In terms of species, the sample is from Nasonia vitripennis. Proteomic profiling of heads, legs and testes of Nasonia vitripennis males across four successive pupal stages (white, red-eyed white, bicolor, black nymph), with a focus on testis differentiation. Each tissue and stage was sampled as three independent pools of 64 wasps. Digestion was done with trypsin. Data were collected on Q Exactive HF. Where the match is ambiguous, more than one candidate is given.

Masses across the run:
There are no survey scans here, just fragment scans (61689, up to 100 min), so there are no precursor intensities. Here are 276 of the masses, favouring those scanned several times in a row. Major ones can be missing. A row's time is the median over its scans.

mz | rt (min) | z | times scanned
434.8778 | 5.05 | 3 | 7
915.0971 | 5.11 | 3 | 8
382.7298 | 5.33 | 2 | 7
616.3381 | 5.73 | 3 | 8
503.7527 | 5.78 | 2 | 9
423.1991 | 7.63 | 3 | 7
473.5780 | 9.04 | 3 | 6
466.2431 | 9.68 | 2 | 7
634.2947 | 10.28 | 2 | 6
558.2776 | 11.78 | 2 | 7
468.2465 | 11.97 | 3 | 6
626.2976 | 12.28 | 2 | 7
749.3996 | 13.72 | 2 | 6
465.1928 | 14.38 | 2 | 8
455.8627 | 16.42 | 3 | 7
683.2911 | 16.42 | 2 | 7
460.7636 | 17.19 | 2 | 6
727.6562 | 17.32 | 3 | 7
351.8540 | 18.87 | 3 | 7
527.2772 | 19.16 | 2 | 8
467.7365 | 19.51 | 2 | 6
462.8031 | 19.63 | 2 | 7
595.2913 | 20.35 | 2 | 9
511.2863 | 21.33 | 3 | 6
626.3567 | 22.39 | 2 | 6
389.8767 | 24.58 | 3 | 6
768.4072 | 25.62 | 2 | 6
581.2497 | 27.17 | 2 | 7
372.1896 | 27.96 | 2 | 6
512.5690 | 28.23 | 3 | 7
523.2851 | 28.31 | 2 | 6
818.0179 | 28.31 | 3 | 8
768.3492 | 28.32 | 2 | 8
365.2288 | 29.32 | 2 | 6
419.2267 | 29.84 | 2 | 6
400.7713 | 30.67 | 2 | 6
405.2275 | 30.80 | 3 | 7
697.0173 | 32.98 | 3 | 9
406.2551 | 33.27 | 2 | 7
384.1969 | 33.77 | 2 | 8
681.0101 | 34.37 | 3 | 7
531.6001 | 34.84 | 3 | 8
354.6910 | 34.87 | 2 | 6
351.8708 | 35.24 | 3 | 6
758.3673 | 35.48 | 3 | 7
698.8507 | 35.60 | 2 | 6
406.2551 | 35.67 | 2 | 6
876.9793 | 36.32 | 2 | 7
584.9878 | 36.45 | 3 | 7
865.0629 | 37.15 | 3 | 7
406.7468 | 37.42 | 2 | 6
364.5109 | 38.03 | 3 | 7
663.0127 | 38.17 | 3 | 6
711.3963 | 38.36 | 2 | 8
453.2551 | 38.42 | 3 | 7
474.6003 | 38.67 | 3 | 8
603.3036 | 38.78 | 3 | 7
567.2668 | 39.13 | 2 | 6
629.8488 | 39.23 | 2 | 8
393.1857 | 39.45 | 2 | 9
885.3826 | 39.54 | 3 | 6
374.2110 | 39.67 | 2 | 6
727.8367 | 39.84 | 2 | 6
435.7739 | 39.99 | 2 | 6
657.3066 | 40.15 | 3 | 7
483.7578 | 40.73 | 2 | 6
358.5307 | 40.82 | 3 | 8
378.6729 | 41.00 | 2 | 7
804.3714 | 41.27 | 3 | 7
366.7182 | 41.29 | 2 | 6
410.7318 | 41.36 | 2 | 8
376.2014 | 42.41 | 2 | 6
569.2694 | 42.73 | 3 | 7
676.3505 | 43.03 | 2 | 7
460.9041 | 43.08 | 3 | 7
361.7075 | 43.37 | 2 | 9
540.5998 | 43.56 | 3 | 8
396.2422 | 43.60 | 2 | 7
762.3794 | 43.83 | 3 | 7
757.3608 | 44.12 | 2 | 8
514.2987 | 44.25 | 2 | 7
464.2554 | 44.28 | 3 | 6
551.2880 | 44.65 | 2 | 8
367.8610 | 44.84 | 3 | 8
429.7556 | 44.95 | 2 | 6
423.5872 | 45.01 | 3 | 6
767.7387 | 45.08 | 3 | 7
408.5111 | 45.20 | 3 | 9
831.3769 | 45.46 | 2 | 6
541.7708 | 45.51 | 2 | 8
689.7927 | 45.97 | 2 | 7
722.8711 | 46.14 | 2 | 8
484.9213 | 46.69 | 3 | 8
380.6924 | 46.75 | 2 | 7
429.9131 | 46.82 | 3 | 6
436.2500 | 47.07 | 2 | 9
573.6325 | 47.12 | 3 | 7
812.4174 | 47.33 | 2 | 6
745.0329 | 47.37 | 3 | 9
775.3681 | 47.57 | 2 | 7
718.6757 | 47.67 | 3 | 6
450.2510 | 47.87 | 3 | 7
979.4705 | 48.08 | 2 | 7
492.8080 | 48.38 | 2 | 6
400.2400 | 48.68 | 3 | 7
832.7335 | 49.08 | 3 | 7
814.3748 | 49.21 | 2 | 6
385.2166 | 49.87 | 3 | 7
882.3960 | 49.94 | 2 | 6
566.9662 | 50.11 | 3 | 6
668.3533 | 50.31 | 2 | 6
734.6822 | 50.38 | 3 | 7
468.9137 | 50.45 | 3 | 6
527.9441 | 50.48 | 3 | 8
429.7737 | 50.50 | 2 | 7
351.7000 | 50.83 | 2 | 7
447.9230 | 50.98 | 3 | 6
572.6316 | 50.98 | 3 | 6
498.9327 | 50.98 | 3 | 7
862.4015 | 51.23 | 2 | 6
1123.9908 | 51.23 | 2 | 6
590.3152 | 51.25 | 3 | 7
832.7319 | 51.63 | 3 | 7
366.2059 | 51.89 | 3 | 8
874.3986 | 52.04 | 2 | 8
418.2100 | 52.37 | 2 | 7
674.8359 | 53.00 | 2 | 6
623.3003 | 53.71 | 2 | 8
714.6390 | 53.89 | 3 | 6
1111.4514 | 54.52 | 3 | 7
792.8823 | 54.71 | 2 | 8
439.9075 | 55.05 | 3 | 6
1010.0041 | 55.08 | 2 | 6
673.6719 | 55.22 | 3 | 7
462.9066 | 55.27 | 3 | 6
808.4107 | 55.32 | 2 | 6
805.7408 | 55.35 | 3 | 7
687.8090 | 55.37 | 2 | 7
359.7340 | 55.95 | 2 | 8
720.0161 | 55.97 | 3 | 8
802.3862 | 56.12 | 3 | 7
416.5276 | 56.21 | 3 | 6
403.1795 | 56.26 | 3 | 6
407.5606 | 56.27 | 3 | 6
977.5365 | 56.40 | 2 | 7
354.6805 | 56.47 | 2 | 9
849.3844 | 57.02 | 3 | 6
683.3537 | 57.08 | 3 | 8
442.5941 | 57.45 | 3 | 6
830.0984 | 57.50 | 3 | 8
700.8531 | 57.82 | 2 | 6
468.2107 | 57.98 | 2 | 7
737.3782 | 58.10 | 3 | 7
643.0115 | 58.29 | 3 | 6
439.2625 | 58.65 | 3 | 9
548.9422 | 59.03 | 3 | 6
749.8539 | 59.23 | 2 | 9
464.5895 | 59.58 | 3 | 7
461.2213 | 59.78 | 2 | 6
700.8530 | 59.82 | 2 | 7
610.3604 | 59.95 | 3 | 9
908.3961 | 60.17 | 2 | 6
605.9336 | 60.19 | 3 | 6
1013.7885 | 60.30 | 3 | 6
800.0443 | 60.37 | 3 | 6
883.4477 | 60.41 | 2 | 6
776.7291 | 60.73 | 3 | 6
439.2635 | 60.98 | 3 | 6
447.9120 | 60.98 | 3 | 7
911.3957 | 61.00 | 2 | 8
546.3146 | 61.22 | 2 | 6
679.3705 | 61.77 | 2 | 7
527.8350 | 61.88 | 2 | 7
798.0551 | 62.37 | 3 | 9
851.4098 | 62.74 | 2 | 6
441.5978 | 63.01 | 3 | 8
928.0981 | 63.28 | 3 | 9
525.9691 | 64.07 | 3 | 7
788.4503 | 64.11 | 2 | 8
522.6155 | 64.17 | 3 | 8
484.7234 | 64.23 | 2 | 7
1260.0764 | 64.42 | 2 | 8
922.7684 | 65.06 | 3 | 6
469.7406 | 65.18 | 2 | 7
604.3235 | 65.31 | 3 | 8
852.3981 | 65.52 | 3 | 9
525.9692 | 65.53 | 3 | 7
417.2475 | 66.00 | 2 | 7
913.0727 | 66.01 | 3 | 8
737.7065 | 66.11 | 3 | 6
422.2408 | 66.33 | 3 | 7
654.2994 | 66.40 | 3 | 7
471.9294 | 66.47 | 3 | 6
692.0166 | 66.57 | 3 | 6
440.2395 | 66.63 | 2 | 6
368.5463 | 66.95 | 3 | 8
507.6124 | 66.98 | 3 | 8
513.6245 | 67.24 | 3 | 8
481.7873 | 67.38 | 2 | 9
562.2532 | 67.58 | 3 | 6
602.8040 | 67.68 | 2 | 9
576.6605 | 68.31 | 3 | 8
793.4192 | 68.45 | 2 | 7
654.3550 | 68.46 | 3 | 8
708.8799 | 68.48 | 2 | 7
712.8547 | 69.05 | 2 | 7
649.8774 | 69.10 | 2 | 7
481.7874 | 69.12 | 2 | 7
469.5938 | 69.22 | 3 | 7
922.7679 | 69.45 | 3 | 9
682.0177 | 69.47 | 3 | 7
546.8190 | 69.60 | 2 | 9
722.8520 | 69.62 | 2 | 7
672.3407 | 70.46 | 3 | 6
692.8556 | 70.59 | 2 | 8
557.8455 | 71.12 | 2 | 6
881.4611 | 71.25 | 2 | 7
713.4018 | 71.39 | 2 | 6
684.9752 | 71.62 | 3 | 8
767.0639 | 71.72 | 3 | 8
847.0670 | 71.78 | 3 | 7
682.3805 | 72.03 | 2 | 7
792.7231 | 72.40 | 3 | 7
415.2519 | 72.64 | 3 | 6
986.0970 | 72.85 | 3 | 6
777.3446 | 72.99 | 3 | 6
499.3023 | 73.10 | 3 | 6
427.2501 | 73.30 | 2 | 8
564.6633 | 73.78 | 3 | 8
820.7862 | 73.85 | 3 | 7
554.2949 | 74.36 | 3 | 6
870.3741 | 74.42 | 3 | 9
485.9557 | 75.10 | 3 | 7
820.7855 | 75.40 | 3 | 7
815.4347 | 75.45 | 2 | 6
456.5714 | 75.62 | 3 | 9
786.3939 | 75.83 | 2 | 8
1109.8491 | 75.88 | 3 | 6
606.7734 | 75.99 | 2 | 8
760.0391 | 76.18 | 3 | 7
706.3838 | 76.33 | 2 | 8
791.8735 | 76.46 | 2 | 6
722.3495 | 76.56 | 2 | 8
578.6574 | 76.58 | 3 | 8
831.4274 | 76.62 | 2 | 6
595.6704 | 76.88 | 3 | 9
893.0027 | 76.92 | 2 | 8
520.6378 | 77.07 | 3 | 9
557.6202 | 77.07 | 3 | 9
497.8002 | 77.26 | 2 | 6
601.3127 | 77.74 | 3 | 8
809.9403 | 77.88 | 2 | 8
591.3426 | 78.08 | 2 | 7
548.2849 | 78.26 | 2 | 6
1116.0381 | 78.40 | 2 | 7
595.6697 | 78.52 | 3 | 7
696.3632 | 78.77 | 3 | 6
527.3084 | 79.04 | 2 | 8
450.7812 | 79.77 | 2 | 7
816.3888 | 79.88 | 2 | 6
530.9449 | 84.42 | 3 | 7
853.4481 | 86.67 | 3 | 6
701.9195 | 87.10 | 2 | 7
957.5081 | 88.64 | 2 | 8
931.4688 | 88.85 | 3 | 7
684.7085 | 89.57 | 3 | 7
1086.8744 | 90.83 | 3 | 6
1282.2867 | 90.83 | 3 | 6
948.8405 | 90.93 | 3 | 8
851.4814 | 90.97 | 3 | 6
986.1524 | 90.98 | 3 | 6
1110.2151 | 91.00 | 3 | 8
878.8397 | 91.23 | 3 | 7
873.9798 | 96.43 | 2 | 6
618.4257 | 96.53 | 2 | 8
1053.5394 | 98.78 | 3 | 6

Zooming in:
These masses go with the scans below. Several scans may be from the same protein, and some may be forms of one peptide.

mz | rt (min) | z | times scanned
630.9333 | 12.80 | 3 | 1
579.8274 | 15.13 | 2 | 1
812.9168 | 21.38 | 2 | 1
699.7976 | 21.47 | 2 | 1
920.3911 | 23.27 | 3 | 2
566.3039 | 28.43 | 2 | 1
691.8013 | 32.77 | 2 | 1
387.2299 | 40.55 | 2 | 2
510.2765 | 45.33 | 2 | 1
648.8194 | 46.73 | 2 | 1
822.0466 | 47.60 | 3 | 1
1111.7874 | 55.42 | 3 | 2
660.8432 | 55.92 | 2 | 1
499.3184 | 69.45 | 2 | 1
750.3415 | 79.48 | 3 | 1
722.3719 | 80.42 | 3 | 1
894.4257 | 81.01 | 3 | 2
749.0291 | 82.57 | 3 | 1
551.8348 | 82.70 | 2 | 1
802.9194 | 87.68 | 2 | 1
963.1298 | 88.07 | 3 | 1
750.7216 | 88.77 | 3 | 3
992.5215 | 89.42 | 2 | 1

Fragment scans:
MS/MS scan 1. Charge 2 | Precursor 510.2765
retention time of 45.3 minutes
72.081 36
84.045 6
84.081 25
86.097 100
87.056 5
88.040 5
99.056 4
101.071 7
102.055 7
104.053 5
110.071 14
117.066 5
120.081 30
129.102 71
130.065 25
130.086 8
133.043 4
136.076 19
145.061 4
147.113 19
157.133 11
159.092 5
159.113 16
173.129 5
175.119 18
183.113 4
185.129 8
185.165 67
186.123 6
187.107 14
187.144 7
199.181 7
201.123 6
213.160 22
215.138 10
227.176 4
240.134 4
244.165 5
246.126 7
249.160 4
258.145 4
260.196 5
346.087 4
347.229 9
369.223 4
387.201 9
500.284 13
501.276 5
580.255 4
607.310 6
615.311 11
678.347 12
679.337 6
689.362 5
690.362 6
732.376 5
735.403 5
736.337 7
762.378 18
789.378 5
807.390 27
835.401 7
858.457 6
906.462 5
Interpretation: LVEAMESLK
P(correct): 0.99
Also possible: -
Ion assignments: 72.081 imm V, 84.045 imm E-H2O, 84.081 imm K-NH3, 86.097 imm L/I, 102.055 imm E, 104.053 imm M, 129.102 y1-H2O+, 130.086 y1-NH3+, 147.113 y1+, 173.129 int(SL-CO), 183.113 int(SL-H2O), 185.165 a2+, 201.123 int(SL), 213.160 b2+, 260.196 y2+, 347.229 y3+, 607.310 y5+, 678.347 y6+, 789.378 y7-H2O+, 807.390 y7+, 906.462 y8+

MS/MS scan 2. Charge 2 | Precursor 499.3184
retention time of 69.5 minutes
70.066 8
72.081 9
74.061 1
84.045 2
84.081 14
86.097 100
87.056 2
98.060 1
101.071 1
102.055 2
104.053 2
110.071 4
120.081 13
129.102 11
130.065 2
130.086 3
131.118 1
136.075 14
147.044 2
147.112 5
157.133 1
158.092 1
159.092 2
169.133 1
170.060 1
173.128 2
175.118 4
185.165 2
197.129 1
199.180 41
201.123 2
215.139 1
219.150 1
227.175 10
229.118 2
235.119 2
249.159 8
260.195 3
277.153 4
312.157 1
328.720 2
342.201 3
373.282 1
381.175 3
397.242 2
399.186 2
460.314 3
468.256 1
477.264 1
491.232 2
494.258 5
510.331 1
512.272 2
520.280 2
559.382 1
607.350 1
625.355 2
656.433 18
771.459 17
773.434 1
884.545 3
Interpretation: IIDPVSIIK
P(correct): 0.99
Also possible: -
Ion assignments: 70.066 imm P, 72.081 imm V, 84.081 imm K-NH3, 86.097 imm L/I, 129.102 y1-H2O+, 130.086 y1-NH3+, 147.112 y1+, 169.133 int(PV-CO), 173.128 int(SI-CO), 197.129 int(PV), 199.180 a2+, 201.123 int(SI), 227.175 b2+, 229.118 int(ID), 260.195 y2+, 312.157 int(DPV), 328.720 y6++, 342.201 b3+, 373.282 y3+, 397.242 int(PVSI), 399.186 int(DPVS), 460.314 y4+, 510.331 int(PVSII), 559.382 y5+, 607.350 b6-H2O+, 625.355 b6+, 656.433 y6+, 771.459 y7+, 884.545 y8+

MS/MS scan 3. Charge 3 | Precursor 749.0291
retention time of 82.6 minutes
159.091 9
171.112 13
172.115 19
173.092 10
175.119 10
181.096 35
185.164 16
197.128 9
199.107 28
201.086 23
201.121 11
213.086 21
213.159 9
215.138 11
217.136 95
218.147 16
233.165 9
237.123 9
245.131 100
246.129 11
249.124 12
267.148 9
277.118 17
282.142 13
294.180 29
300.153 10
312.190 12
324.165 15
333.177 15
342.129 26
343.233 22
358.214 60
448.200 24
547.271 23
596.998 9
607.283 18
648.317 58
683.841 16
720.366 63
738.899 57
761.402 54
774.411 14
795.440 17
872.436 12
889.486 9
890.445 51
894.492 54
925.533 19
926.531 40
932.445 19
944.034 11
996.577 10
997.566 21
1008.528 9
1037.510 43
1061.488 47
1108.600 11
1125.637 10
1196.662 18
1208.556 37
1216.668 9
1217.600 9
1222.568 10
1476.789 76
Interpretation: SVHPADIPDEFFELTVDDAK
P(correct): 0.99
Also possible: -
Ion assignments: 201.121 y2-NH3+, 218.147 y2+, 300.153 int(ADI), 324.165 b3+, 333.177 y3+, 342.129 int(PDE), 448.200 y4+, 547.271 y5+, 607.283 b6+, 648.317 y6+, 720.366 b7+, 761.402 y7+, 872.436 y8-H2O+, 890.445 y8+, 932.445 b9+, 1037.510 y9+, 1061.488 b10+, 1208.556 b11+

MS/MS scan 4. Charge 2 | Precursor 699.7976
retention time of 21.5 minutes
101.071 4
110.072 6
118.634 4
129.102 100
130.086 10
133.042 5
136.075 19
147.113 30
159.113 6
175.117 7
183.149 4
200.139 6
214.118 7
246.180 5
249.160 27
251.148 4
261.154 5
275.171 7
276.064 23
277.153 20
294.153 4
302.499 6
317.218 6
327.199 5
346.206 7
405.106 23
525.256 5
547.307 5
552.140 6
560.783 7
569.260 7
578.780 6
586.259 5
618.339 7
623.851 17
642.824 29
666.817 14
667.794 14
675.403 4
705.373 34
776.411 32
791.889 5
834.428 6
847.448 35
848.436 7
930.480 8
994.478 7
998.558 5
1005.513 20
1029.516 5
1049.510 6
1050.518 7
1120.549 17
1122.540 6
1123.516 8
Interpretation: C(cam)DEM(ox)AASATEAVK
P(correct): 0.99
Also possible: -
Ion assignments: 129.102 y1-H2O+, 130.086 y1-NH3+, 133.042 a1+, 147.113 y1+, 246.180 y2+, 276.064 b2+, 317.218 y3+, 405.106 b3+, 547.307 y5+, 552.140 b4+, 618.339 y6+, 667.794 p-CH4SO++, 705.373 y7+, 776.411 y8+, 847.448 y9+, 930.480 y10-CH4SO+, 994.478 y10+, 1123.516 y11+

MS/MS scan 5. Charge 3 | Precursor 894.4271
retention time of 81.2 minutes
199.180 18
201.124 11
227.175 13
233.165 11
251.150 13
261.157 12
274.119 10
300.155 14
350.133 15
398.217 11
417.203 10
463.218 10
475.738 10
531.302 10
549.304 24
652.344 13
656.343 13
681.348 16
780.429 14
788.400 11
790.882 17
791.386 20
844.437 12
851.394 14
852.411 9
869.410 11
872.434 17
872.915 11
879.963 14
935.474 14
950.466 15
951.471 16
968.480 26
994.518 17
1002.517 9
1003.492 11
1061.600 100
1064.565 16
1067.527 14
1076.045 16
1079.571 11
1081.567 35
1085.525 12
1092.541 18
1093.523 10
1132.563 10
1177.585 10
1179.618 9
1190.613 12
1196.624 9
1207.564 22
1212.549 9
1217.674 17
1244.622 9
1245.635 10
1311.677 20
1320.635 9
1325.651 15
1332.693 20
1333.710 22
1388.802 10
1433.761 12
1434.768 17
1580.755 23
Interpretation: SSLDAYLADYPYLDGYTASHLDTK as its M+2 isotope
P(correct): 0.60
Also possible: none of these (prob. 0.40)
Ion assignments: 790.882 y14++, 791.386 y14++ 13C, 872.434 y8+, 1092.541 y10+, 1207.564 y11+, 1320.635 y12+, 1580.755 y14+

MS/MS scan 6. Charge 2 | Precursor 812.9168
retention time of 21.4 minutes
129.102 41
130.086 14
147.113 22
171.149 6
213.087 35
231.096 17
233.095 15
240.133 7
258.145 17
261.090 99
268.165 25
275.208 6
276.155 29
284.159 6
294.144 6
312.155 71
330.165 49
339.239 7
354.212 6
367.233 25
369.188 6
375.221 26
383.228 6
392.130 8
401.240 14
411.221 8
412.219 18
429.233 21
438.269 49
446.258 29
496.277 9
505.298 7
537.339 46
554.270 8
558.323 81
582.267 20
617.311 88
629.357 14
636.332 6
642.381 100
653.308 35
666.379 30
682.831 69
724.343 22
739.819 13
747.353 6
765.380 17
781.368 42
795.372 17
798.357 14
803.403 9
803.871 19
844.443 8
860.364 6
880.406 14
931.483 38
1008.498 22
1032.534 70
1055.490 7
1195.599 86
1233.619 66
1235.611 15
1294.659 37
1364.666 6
Interpretation: ETVVYTSNTAPGEKK as its M+1 isotope
P(correct): 0.99
Also possible: -
Ion assignments: 129.102 y1-H2O+, 130.086 y1-NH3+, 147.113 y1+, 213.087 b2-H2O+, 231.096 b2+, 275.208 y2+, 312.155 b3-H2O+, 330.165 b3+, 401.240 a4+, 411.221 b4-H2O+, 412.219 int(PGEK), 429.233 b4+, 558.323 y5+, 629.357 y6+, 803.403 p-H2O++, 844.443 y8+, 931.483 y9+, 1032.534 y10+, 1195.599 y11+, 1294.659 y12+

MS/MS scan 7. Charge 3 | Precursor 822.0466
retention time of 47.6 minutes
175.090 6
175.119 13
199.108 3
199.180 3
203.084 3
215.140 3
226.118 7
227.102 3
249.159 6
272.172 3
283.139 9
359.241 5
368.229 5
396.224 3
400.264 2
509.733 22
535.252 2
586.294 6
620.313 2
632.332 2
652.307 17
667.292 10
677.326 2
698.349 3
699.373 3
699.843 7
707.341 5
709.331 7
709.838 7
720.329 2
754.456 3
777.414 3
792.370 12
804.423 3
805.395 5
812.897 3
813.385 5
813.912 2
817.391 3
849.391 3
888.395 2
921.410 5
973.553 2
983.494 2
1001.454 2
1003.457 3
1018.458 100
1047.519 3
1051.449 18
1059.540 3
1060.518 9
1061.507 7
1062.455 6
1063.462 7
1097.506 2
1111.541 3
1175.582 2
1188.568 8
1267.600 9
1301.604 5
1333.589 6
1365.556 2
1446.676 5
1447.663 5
Interpretation: AMEGQKQDYPQGIPEC(cam)GTDALR
P(correct): 0.99
Also possible: -
Ion assignments: 175.090 a2+, 175.119 y1+, 199.108 int(PE-CO), 203.084 b2+, 226.118 int(PQ), 227.102 int(PE), 283.139 int(PQG), 359.241 y3+, 396.224 int(PQGI), 509.733 y9++, 535.252 int(KQDY), 632.332 y6+, 667.292 b12++, 698.349 y13-H2O++, 707.341 y13++, 792.370 y7+, 888.395 b8+, 921.410 y8+, 1018.458 y9+, 1051.449 b9+, 1188.568 y11+, 1333.589 b12+, 1446.676 b13+

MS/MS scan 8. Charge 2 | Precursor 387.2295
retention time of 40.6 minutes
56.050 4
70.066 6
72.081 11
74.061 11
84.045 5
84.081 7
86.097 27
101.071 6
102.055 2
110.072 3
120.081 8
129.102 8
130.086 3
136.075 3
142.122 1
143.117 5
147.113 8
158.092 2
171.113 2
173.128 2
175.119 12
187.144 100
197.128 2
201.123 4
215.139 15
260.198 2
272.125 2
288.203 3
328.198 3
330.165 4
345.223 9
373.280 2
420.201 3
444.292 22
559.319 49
Interpretation: TLDVGLR
P(correct): 0.99
Also possible: -
Ion assignments: 72.081 imm V, 74.061 a1+, 86.097 imm L/I, 143.117 int(GL-CO), 158.092 y1-NH3+, 171.113 int(GL), 175.119 y1+, 187.144 a2+, 197.128 b2-H2O+, 215.139 b2+, 272.125 int(DVG), 288.203 y2+, 328.198 y3-NH3+, 330.165 b3+, 345.223 y3+, 444.292 y4+, 559.319 y5+

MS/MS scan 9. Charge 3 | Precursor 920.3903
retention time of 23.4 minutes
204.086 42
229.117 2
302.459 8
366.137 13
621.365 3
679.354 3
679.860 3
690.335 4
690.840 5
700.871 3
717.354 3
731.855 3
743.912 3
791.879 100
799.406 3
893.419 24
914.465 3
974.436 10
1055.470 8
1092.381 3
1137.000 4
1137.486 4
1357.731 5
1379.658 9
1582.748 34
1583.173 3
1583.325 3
Interpretation: none found

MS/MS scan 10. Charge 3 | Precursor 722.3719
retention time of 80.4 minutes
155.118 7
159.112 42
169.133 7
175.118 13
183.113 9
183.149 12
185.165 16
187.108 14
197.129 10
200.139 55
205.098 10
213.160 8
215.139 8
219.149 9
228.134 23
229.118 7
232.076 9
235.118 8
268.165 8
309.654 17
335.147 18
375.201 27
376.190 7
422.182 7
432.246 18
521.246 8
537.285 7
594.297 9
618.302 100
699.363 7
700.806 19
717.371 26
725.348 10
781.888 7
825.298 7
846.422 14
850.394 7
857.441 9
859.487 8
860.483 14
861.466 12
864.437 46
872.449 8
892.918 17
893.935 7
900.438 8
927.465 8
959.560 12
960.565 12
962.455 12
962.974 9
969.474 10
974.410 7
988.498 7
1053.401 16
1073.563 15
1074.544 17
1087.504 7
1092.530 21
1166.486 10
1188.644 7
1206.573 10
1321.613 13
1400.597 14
Interpretation: NLFVEIKDNPMFVPVC(cam)SR
P(correct): 0.90
Also possible: -
Ion assignments: 169.133 int(VP-CO), 175.118 y1+, 197.129 int(VP), 200.139 a2+, 228.134 b2+, 229.118 int(VE), 309.654 y5++, 375.201 b3+, 422.182 y3+, 521.246 y4+, 537.285 b9++, 618.302 y5+, 699.363 b6-NH3+, 717.371 y6+, 725.348 y12++, 781.888 y13++, 846.422 y14++, 864.437 y7+, 872.449 b15++, 969.474 y16++, 1073.563 b9+, 1092.530 y9+, 1206.573 y10+, 1321.613 y11+

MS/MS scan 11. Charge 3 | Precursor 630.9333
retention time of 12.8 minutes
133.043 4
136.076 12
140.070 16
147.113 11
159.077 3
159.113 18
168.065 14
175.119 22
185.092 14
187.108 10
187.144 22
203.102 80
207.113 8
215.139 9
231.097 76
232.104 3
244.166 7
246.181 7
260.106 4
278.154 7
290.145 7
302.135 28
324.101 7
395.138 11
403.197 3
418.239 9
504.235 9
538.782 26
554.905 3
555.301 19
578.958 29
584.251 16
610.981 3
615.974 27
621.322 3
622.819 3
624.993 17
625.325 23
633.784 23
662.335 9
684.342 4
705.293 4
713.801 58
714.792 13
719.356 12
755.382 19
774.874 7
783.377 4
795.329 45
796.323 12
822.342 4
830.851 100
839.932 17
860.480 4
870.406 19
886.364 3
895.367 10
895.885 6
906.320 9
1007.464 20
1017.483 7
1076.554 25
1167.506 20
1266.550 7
Interpretation: TEAYC(cam)VC(cam)HDAEHKDR
P(correct): 0.99
Also possible: -
Ion assignments: 133.043 imm C(cam), 136.076 imm Y, 175.119 y1+, 203.102 a2+, 231.097 b2+, 260.106 int(C(cam)V), 278.154 y4++, 290.145 y2+, 302.135 b3+, 324.101 int(YC(cam)), 395.138 int(AYC(cam)), 418.239 y3+, 504.235 y8++, 555.301 y4+, 584.251 y9++, 633.784 y10++, 684.342 y5+, 705.293 y11-NH3++, 713.801 y11++, 755.382 y6+, 795.329 y12++, 822.342 y13-NH3++, 830.851 y13++, 870.406 y7+, 886.364 y14-H2O++, 895.367 y14++, 1007.464 y8+, 1266.550 y10+

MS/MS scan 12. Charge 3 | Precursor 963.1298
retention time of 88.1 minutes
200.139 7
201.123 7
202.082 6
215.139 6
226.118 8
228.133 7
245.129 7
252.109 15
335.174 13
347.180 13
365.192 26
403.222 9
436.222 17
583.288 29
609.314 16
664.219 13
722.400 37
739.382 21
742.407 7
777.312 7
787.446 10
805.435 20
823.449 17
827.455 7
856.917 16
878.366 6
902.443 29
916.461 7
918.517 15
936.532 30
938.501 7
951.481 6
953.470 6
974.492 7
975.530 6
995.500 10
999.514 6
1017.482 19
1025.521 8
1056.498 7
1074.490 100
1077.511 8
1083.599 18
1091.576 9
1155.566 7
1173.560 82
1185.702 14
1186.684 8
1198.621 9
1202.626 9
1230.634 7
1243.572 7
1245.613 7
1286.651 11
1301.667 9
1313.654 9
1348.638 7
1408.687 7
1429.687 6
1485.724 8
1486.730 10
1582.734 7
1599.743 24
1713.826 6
Interpretation: HNLPFITIFDDDGNIVGDYGVFTGMK as its M+2 isotope
P(correct): 0.98
Also possible: -
Ion assignments: 200.139 int(NL-CO), 215.139 int(IT), 228.133 int(NL), 245.129 int(PF), 252.109 b2+, 335.174 y3+, 347.180 b3-H2O+, 365.192 b3+, 403.222 b7-H2O++, 436.222 y4+, 583.288 y5+, 609.314 b5+, 722.400 b6+, 739.382 y7+, 805.435 b7-H2O+, 823.449 b7+, 856.917 b15++, 902.443 y8+, 918.517 b8-H2O+, 936.532 b8+, 1017.482 y9+, 1074.490 y10+, 1083.599 b9+, 1155.566 y11-H2O+, 1173.560 y11+, 1198.621 b10+, 1286.651 y12+, 1313.654 b11+, 1582.734 b14-NH3+, 1599.743 b14+

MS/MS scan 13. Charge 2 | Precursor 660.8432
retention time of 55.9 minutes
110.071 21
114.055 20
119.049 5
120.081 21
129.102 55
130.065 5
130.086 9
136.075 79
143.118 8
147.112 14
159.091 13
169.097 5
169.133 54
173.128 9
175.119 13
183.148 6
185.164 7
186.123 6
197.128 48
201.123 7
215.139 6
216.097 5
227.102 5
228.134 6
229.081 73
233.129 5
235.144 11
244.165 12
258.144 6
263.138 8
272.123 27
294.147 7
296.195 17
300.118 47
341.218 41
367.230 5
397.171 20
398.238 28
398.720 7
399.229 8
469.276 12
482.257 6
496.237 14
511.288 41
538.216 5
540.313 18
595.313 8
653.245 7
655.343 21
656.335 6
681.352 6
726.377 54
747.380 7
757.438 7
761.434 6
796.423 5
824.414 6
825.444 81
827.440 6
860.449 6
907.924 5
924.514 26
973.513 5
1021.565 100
Interpretation: (ac)-ADAPVVADAAGPPK
P(correct): 0.99
Also possible: -
Ion assignments: 114.055 b1+, 129.102 y1-H2O+, 130.086 y1-NH3+, 147.112 y1+, 169.097 int(AP), 169.133 int(PV-CO), 197.128 int(PV), 229.081 b2+, 244.165 y2+, 272.123 a3+, 296.195 int(PVV), 300.118 b3+, 341.218 y3+, 367.230 int(APVV), 397.171 b4+, 398.238 y4+, 469.276 y5+, 482.257 int(PVVAD), 496.237 b5+, 511.288 y11++, 540.313 y6+, 595.313 b6+, 655.343 y7+, 726.377 y8+, 825.444 y9+, 924.514 y10+, 1021.565 y11+

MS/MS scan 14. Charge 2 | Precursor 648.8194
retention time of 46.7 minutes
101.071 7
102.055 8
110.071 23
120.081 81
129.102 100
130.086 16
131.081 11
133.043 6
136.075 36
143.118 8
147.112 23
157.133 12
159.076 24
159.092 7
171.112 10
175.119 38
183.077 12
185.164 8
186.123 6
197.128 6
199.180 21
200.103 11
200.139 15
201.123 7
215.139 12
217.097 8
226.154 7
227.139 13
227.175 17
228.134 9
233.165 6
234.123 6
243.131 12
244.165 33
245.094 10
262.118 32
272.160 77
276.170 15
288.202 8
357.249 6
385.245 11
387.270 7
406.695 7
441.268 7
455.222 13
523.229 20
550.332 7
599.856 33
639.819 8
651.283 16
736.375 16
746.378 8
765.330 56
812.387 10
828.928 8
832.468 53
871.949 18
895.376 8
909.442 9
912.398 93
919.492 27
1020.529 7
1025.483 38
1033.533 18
Interpretation: SALLFNQSC(cam)TR
P(correct): 0.99
Also possible: -
Ion assignments: 101.071 imm Q, 120.081 imm F, 131.081 a2+, 133.043 imm C(cam), 159.076 b2+, 175.119 y1+, 199.180 int(LL-CO), 227.175 int(LL), 234.123 int(FN-CO), 244.165 a3+, 262.118 int(FN), 272.160 b3+, 276.170 y2+, 357.249 a4+, 385.245 b4+, 523.229 y4+, 639.819 p-H2O++, 651.283 y5+, 765.330 y6+, 895.376 y7-NH3+, 912.398 y7+, 1025.483 y8+

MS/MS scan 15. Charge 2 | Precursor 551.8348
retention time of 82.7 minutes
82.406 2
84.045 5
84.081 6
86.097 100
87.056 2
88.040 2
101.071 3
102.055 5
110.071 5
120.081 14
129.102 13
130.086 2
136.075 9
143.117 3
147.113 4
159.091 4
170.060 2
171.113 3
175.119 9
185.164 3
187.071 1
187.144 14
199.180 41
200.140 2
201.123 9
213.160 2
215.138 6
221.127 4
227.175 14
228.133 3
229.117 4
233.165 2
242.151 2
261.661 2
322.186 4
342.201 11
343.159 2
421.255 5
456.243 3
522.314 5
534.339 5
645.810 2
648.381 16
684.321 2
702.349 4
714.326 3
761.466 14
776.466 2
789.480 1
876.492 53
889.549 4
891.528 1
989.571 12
Interpretation: ILDINLVFR
P(correct): 0.99
Also possible: -
Ion assignments: 86.097 imm L/I, 87.056 imm N, 88.040 imm D, 120.081 imm F, 175.119 y1+, 185.164 int(LV-CO), 199.180 a2+, 200.140 int(IN-CO), 201.123 int(LD-CO), 213.160 int(LV), 227.175 b2+, 228.133 int(IN), 229.117 int(LD), 322.186 y2+, 342.201 b3+, 343.159 int(DIN), 421.255 y3+, 456.243 int(LDIN), 534.339 y4+, 648.381 y5+, 761.466 y6+, 876.492 y7+, 989.571 y8+

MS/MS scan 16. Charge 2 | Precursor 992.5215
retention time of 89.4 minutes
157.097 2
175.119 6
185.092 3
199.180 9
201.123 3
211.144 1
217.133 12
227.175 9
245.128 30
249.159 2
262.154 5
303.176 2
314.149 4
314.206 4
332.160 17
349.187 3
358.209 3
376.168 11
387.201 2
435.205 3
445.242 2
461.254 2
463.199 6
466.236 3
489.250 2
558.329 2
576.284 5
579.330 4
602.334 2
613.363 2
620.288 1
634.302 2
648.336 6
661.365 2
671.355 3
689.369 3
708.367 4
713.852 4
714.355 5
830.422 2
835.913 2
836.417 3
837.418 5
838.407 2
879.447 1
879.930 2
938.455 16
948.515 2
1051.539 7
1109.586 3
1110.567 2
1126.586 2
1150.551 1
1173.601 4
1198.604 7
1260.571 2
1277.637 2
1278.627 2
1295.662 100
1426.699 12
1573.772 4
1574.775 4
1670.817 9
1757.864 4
Interpretation: LLSPFMPFITEELYQR
P(correct): 0.90
Also possible: -
Ion assignments: 157.097 int(SP-CO), 175.119 y1+, 185.092 int(SP), 199.180 a2+, 201.123 int(LS), 217.133 int(PF-CO), 227.175 b2+, 245.128 int(PF), 303.176 y2+, 314.149 int(SPF-H2O), 314.206 b3+, 332.160 int(SPF), 358.209 int(PFI), 376.168 int(PFM), 445.242 int(LSPF), 463.199 int(SPFM), 466.236 y3+, 489.250 int(MPFI), 558.329 b5+, 579.330 y4+, 620.288 int(PFMPF), 648.336 y10++, 671.355 b6-H2O+, 689.369 b6+, 708.367 y5+, 713.852 y11++, 714.355 y11++ 13C, 835.913 y13++, 836.417 y13++ 13C, 837.418 y6+, 938.455 y7+, 1051.539 y8+, 1198.604 y9+, 1277.637 y10-H2O+, 1278.627 y10-NH3+, 1295.662 y10+, 1426.699 y11+, 1573.772 y12+, 1574.775 y12+ 13C, 1670.817 y13+, 1757.864 y14+

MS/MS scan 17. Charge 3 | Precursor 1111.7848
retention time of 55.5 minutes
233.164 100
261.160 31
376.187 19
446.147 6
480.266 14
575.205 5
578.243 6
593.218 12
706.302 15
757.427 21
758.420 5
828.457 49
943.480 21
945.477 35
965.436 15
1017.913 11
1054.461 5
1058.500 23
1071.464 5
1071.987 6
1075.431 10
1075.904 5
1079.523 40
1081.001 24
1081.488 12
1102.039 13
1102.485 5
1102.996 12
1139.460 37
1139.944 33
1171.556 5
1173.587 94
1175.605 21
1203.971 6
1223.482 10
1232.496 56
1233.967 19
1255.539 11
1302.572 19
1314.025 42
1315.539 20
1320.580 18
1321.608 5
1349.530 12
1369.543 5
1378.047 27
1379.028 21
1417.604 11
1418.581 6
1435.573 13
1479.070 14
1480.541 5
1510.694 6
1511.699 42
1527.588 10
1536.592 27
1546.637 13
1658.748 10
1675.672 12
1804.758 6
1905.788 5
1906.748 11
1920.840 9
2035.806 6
Interpretation: no reliable match
A peptide near this m/z would explain some peaks: FIDSDGAYGEGADETEEEDEDDDAPRKDEL (3+), giving 261.160 b2+, 376.187 b3+, 578.243 b5+, 706.302 b7+, 828.457 y7+, 943.480 y8+, 1302.572 y11+, 1417.604 y12+, 1905.788 y16+

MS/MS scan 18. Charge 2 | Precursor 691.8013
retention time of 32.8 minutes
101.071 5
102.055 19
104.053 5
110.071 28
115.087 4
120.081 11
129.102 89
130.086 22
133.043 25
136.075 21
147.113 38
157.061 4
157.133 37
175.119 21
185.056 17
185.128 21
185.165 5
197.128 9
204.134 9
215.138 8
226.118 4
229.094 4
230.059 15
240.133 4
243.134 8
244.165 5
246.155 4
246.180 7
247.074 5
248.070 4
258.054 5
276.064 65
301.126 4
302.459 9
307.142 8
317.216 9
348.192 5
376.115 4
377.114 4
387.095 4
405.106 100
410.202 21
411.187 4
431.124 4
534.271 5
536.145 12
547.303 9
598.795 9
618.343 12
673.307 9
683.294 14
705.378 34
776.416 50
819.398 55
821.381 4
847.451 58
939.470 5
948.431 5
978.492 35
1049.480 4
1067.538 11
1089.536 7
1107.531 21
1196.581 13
Relative to scan 4, this peptide measures about 15.99 Da lighter. The peaks in common include scan 4's y1+, y2+, y3+, y5+, y6+, y7+, y8+ and y9+. Moved by the same mass: scan 4's b4+ to 536.145, y10+ to 978.492, y11+ to 1107.531.
Interpretation: C(cam)DEMAASATEAVK
P(correct): 0.99
Also possible: -
Ion assignments: 102.055 imm E, 104.053 imm M, 129.102 y1-H2O+, 130.086 y1-NH3+, 133.043 a1+, 147.113 y1+, 246.180 y2+, 248.070 a2+, 258.054 b2-H2O+, 276.064 b2+, 317.216 y3+, 376.115 int(DEM), 377.114 a3+, 387.095 b3-H2O+, 405.106 b3+, 536.145 b4+, 547.303 y5+, 618.343 y6+, 683.294 p-NH3++, 705.378 y7+, 776.416 y8+, 847.451 y9+, 978.492 y10+, 1089.536 y11-H2O+, 1107.531 y11+

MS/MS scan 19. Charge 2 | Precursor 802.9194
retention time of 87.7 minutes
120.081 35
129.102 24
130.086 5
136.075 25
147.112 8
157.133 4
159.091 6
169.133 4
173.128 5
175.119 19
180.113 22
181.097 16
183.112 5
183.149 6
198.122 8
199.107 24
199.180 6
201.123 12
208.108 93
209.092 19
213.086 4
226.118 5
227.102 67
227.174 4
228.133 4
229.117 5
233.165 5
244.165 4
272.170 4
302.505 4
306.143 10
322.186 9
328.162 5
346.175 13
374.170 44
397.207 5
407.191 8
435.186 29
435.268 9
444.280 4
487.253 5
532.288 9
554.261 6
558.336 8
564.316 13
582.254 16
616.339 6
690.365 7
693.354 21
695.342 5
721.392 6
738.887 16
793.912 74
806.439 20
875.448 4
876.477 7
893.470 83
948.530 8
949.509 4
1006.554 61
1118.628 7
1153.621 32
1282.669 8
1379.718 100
Interpretation: QPPEFLSLEELFR
P(correct): 0.99
Also possible: -
Ion assignments: 120.081 imm F, 173.128 int(LS-CO), 175.119 y1+, 183.112 int(LS-H2O), 198.122 a2+, 199.107 int(PE-CO), 201.123 int(LS), 208.108 b2-H2O+, 209.092 b2-NH3+, 226.118 b2+, 227.102 int(PE), 306.143 b3-NH3+, 322.186 y2+, 374.170 int(PEF), 435.186 b4-NH3+, 435.268 y3+, 487.253 int(PEFL), 564.316 y4+, 582.254 b5-NH3+, 690.365 y11++, 693.354 y5+, 695.342 b6-NH3+, 738.887 y12++, 793.912 p-H2O++, 806.439 y6+, 893.470 y7+, 1006.554 y8+, 1153.621 y9+, 1282.669 y10+, 1379.718 y11+

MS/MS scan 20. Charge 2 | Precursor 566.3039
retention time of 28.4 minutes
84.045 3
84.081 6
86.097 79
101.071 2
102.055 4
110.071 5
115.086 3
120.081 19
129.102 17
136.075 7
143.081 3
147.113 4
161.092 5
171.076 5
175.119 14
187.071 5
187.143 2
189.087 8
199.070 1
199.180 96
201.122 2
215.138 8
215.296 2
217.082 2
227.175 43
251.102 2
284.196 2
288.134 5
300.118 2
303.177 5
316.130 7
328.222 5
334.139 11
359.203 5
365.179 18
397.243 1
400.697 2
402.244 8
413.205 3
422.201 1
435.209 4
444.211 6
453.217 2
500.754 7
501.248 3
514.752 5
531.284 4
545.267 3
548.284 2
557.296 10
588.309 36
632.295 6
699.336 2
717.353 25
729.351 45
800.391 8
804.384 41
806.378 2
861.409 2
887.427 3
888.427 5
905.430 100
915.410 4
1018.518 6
Interpretation: LLTSEGEVQR
P(correct): 0.99
Also possible: -
Ion assignments: 84.045 imm E-H2O, 86.097 imm L/I, 101.071 imm Q, 102.055 imm E, 161.092 int(TS-CO), 171.076 int(TS-H2O), 175.119 y1+, 187.143 int(LT-CO), 189.087 int(TS), 199.070 int(SE-H2O), 199.180 a2+, 215.138 int(LT), 217.082 int(SE), 227.175 b2+, 303.177 y2+, 328.222 b3+, 397.243 b4-H2O+, 402.244 y3+, 444.211 y8-H2O++, 453.217 y8++, 500.754 y9-H2O++, 501.248 y9-NH3++, 531.284 y4+, 557.296 p-H2O++, 588.309 y5+, 699.336 y6-H2O+, 717.353 y6+, 804.384 y7+, 887.427 y8-H2O+, 905.430 y8+, 1018.518 y9+
Likely also present: EGFAPSGEPSR (2+), giving 187.071 b2+, 334.139 b3+, 359.203 y3+, 545.267 y5+, 632.295 y6+, 729.351 y7+, 800.391 y8+

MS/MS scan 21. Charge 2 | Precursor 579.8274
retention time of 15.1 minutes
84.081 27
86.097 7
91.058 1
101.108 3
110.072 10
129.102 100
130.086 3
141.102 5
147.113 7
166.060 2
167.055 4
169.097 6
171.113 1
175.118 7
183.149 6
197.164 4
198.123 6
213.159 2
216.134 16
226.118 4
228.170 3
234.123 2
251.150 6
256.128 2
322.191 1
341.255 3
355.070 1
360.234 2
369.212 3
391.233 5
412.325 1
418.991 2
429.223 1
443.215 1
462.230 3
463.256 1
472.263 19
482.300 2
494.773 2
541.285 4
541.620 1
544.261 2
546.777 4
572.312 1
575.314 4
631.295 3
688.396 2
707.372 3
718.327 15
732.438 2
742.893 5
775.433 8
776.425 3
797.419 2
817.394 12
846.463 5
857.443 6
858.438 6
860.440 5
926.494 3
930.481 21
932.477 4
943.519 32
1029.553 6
Interpretation: SKPASIINSNK
P(correct): 0.99
Also possible: -
Ion assignments: 84.081 imm K-NH3, 86.097 imm L/I, 101.108 imm K, 129.102 y1-H2O+, 130.086 y1-NH3+, 147.113 y1+, 198.123 b2-H2O+, 216.134 b2+, 256.128 int(PAS), 369.212 int(PASI), 462.230 y4+, 463.256 y9-H2O++, 472.263 y9++, 482.300 int(PASII), 575.314 y5+, 688.396 y6+, 775.433 y7+, 846.463 y8+, 926.494 y9-NH3+, 943.519 y9+

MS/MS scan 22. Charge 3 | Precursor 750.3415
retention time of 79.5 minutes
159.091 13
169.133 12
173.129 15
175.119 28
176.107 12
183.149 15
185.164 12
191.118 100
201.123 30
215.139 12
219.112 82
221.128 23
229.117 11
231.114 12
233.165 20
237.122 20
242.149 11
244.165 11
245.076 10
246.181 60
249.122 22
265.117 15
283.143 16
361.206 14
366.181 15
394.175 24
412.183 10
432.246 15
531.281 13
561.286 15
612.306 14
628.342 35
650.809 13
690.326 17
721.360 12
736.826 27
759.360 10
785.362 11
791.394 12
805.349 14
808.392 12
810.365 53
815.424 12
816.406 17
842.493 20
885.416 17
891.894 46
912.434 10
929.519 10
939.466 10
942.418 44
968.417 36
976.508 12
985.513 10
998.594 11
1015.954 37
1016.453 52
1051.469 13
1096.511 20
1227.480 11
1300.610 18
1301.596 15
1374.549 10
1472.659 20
Interpretation: FAFTYFGDGFKYDEAEDVK
P(correct): 0.99
Also possible: -
Ion assignments: 191.118 a2+, 219.112 b2+, 221.128 int(FT-CO), 231.114 int(FT-H2O), 237.122 int(TY-CO), 245.076 int(DE), 246.181 y2+, 249.122 int(FT), 265.117 int(TY), 361.206 y3+, 366.181 b3+, 394.175 y7-H2O++, 412.183 int(FTY), 561.286 y5+, 650.809 y11++, 690.326 y6+, 736.826 y13++, 805.349 y7+, 810.365 y14++, 891.894 y15++, 942.418 y16++, 968.417 y8+, 1015.954 y17++, 1016.453 y17++ 13C, 1051.469 y18++, 1096.511 y9+, 1300.610 y11+, 1472.659 y13+

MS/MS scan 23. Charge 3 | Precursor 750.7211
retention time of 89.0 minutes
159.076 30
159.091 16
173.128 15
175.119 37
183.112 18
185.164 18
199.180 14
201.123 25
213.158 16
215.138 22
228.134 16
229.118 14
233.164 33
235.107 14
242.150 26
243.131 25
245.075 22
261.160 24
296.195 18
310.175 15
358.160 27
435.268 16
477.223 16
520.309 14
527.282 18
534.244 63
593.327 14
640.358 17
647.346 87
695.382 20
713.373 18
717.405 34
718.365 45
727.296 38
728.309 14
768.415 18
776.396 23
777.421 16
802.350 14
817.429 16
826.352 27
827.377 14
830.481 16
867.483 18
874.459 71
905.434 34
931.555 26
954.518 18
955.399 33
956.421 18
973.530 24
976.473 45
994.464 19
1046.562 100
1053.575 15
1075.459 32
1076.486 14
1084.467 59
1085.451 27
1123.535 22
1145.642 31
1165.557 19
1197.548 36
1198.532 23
Interpretation: VSPNTTIIQVLEEVC(cam)QEYK
P(correct): 0.90
Also possible: -
Ion assignments: 310.175 y2+, 695.382 b7-H2O+, 713.373 b7+, 727.296 y5+, 954.518 b9+, 955.399 y7+, 1053.575 b10+, 1084.467 y8+, 1197.548 y9+

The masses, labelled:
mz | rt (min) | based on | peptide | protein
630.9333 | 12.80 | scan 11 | TEAYC(cam)VC(cam)HDAEHKDR | Valine--tRNA ligase (A0A7M7J4I0)
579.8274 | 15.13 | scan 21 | SKPASIINSNK | Tether containing UBX domain for GLUT4 (A0A7M7H6K3)
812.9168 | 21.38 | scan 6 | ETVVYTSNTAPGEKK as its M+1 isotope | Valine--tRNA ligase (A0A7M7J4I0)
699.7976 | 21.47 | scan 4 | C(cam)DEM(ox)AASATEAVK | Valine--tRNA ligase (A0A7M7J4I0)
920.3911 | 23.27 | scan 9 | no label | -
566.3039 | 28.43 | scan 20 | LLTSEGEVQR | Valine--tRNA ligase (A0A7M7J4I0)
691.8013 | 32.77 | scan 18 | C(cam)DEMAASATEAVK | Valine--tRNA ligase (A0A7M7J4I0)
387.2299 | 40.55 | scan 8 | TLDVGLR | Valine--tRNA ligase (A0A7M7J4I0)
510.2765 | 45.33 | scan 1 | LVEAMESLK | Valine--tRNA ligase (A0A7M7J4I0)
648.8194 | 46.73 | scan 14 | SALLFNQSC(cam)TR | Tether containing UBX domain for GLUT4 (A0A7M7H6K3)
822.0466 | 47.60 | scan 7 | AMEGQKQDYPQGIPEC(cam)GTDALR | Valine--tRNA ligase (A0A7M7J4I0)
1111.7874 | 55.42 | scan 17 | no label | -
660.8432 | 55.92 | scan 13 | (ac)-ADAPVVADAAGPPK | Valine--tRNA ligase (A0A7M7J4I0)
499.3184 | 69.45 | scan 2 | IIDPVSIIK | Tether containing UBX domain for GLUT4 (A0A7M7H6K3)
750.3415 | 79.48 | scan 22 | FAFTYFGDGFKYDEAEDVK | Valine--tRNA ligase (A0A7M7J4I0)
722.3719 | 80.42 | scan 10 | NLFVEIKDNPMFVPVC(cam)SR | Valine--tRNA ligase (A0A7M7J4I0)
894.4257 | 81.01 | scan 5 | SSLDAYLADYPYLDGYTASHLDTK as its M+2 isotope (uncertain) | Valine--tRNA ligase (A0A7M7J4I0), if the peptide is right
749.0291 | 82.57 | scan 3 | SVHPADIPDEFFELTVDDAK | Tether containing UBX domain for GLUT4 (A0A7M7H6K3)
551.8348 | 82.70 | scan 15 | ILDINLVFR | Tether containing UBX domain for GLUT4 (A0A7M7H6K3)
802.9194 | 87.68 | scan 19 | QPPEFLSLEELFR | Acireductone dioxygenase (A0A7M7G7E4)
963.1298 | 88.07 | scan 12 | HNLPFITIFDDDGNIVGDYGVFTGMK as its M+2 isotope | Valine--tRNA ligase (A0A7M7J4I0)
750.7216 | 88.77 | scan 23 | VSPNTTIIQVLEEVC(cam)QEYK | Tether containing UBX domain for GLUT4 (A0A7M7H6K3)
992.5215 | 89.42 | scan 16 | LLSPFMPFITEELYQR | Valine--tRNA ligase (A0A7M7J4I0)

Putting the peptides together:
- Scans 1, 4, 6, 7, 8, 10, 11, 12, 13, 16, 18, 20 and 22: 12 peptides of Valine--tRNA ligase (A0A7M7J4I0). These scans cover residues 2-15, 64-78, 392-417, 433-450, 467-479, 684-705, 741-759, 953-975, 1033-1047 and 1139-1157 of its 1159 residues. Scan 5 may belong here too.
- Scans 2, 3, 14, 15, 21 and 23: 6 peptides of Tether containing UBX domain for GLUT4 (100113923, A0A7M7H6K3). These scans cover residues 21-39, 53-61, 191-201, 204-212 and 293-323 of its 528 residues.